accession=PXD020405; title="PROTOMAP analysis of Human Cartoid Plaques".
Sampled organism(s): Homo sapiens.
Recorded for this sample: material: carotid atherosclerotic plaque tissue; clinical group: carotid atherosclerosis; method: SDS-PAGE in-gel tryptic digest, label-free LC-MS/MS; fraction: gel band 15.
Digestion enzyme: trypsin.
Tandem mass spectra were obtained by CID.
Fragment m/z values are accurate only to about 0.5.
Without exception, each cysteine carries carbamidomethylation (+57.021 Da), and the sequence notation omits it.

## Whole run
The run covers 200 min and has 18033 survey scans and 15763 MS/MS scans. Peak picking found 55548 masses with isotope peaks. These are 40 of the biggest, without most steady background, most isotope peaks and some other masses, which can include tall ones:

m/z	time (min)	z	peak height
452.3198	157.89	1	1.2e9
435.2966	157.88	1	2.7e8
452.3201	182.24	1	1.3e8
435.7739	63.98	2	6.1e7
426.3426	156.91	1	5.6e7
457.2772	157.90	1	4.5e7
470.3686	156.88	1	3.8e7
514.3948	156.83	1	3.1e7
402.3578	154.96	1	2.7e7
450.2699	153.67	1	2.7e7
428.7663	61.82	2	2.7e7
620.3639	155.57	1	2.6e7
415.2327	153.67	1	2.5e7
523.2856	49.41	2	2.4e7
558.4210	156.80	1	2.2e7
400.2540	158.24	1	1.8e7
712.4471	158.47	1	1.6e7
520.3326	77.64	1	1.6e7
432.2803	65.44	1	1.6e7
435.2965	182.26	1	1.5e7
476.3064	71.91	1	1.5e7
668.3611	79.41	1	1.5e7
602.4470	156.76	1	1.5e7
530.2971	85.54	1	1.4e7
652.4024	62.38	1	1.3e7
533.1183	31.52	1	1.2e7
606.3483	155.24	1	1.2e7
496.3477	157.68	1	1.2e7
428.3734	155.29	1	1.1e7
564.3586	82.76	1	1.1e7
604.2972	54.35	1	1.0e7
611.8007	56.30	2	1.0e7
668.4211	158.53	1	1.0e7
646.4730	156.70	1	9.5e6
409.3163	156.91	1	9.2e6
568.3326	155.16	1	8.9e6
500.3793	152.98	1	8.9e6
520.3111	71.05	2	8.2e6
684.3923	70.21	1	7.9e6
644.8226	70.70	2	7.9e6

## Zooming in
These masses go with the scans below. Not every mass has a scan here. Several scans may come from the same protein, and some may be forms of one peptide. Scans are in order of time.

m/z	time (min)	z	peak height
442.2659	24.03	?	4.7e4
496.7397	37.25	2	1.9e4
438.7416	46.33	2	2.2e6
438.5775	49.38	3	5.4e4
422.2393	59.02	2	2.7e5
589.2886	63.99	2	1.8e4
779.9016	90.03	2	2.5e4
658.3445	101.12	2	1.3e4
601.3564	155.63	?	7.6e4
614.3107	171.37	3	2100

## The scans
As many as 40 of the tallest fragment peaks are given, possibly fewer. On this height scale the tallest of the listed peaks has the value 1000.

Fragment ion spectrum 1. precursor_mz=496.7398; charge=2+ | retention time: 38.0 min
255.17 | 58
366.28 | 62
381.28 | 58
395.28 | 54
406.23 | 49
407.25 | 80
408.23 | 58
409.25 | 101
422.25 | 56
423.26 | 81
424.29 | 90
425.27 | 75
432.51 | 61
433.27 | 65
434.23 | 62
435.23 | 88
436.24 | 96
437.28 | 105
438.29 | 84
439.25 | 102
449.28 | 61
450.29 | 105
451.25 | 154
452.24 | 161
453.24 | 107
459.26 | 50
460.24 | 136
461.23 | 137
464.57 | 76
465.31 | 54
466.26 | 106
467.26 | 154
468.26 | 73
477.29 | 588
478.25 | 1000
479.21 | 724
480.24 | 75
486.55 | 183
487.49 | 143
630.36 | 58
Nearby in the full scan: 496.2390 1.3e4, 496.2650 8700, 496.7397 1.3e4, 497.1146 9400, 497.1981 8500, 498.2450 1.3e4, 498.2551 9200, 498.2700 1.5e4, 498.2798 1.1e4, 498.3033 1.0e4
Candidates: no reliable match

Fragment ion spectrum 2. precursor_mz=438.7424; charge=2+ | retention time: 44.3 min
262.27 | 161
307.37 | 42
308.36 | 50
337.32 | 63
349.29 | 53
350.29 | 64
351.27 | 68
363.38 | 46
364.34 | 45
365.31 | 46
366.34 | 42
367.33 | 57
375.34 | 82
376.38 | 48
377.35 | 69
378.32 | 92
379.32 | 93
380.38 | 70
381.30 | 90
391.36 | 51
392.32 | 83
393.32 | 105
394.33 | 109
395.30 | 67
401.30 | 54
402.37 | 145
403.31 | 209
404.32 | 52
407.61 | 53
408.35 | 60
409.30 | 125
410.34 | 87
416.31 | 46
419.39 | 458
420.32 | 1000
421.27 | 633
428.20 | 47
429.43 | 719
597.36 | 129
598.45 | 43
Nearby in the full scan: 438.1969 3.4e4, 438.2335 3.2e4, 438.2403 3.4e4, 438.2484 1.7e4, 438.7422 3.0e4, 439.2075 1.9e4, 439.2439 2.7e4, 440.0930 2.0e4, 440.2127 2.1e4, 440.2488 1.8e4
Candidates: {"SSSLVDIR": "75%"}
Fragment ions: p-18^2 429.43 | y3 403.31 | b3 262.27 | b4 375.34 | y3 M+1 404.32

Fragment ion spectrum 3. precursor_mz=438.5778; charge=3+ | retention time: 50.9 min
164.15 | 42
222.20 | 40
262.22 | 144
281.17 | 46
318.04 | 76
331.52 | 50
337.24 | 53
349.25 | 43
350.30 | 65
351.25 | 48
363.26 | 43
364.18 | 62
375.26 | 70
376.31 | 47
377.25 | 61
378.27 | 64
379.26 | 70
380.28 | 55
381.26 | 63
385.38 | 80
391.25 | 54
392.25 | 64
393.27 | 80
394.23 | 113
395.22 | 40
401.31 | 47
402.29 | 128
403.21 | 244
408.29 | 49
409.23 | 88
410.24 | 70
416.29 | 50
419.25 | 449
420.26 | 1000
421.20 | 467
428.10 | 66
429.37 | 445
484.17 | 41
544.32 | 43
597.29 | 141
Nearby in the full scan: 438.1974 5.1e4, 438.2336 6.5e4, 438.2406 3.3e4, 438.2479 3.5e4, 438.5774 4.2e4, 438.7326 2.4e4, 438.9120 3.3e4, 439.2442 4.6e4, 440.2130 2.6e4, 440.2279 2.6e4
Candidates: {"(ac)-MGGDLVLGLGALR": "40%"}
Fragment ions: b4 403.21 | b6-18 597.29 | y7^2 350.30 | y4 416.29

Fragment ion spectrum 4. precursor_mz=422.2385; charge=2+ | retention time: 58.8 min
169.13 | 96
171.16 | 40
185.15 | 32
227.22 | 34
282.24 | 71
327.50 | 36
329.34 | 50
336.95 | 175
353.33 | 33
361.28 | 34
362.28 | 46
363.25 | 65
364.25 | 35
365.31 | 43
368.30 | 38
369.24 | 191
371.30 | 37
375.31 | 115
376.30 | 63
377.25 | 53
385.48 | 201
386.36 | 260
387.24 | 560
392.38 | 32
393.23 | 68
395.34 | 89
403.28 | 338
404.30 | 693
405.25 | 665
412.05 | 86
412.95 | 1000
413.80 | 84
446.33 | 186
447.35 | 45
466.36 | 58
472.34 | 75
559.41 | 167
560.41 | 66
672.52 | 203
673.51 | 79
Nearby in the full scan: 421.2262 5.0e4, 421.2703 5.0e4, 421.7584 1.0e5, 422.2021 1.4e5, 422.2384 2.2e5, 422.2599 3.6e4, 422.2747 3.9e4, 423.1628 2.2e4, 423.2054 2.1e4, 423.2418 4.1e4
Candidates: {"GLKSADPR": "75%"}
Fragment ions: p-18^2 412.95 | y3 387.24 | b4 386.36 | b4-17 or y3-18 369.24 | b3-17 282.24 | b2 171.16 | b4-18 368.30

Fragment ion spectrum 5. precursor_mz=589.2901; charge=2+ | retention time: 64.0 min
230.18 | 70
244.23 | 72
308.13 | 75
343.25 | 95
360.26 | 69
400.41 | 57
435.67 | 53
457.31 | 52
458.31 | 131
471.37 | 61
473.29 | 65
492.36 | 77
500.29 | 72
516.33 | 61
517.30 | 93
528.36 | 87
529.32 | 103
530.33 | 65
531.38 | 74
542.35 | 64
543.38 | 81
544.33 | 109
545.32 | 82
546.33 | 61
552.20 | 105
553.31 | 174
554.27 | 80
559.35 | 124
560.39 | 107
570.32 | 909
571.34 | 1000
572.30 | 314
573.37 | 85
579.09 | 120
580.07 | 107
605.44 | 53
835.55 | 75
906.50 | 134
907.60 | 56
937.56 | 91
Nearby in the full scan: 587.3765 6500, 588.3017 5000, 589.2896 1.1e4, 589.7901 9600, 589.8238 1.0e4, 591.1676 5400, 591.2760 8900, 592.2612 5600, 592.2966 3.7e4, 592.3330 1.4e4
Candidates: {"GN(deam)VATEISTER": "50%"}
Fragment ions: y8 906.50 | b4 343.25 | b6 573.37 | y4 492.36 | y7 835.55 | a3 244.23 | y8 M+1 907.60 | y5 605.44

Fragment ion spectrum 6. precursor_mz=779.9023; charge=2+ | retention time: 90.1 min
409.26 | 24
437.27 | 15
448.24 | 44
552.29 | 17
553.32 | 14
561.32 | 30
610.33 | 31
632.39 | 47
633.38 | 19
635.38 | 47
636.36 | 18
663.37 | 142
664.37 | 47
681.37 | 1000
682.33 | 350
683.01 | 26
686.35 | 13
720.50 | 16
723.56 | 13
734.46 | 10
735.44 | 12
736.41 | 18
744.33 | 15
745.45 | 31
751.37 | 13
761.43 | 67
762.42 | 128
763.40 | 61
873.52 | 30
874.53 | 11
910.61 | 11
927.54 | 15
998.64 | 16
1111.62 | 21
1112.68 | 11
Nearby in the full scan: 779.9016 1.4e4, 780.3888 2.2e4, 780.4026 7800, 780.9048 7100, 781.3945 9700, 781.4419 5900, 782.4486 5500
Candidates: {"ITENDIQIALDDAK": "90%"}
Fragment ions: y6 632.39 | y4 448.24 | y7 745.45 | y5 561.32 | y8 873.52 | b10 1111.62 | y6 M+1 633.38 | b8 927.54 | y8 M+1 874.53 | b10 M+1 1112.68

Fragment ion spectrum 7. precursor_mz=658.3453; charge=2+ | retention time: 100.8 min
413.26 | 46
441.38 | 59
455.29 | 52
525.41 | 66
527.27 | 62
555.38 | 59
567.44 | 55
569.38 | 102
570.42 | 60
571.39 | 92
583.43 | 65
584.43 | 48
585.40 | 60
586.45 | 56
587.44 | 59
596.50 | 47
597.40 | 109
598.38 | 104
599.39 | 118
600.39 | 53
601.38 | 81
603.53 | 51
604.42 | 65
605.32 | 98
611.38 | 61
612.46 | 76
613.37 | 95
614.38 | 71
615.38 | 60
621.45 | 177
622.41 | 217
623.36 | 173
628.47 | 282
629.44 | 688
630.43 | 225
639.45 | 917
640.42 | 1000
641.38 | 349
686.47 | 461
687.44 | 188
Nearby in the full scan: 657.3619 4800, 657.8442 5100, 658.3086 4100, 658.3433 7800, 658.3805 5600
Candidates: unknown

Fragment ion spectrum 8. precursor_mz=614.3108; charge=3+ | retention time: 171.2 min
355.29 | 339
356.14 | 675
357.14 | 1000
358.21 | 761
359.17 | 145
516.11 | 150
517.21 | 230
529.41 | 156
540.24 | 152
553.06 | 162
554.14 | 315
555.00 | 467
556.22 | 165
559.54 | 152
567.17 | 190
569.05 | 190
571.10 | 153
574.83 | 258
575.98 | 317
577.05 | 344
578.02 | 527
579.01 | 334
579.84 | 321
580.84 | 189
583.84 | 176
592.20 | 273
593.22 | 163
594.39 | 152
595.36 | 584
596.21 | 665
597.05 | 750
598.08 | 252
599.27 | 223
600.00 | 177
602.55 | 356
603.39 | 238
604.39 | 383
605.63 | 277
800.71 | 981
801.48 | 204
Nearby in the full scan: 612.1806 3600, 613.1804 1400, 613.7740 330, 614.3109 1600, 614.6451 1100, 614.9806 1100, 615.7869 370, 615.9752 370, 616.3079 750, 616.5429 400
Candidates: not identified

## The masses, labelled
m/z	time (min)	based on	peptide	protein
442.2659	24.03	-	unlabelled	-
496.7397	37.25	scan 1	unlabelled	-
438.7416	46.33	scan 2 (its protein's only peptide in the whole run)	SSSLVDIR (uncertain)	ALS2, if the peptide is right (rests on one peptide)
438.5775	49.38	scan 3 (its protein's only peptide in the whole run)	(ac)-MGGDLVLGLGALR (only a guess)	KCNN4, if the peptide is right (rests on one peptide)
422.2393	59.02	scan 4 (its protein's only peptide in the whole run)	GLKSADPR (uncertain)	LANCL1, if the peptide is right (rests on one peptide)
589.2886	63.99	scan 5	GN(deam)VATEISTER (uncertain)	APOB, if the peptide is right
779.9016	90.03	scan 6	ITENDIQIALDDAK	APOB
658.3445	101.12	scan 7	unlabelled	-
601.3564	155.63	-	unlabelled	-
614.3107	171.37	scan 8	unlabelled	-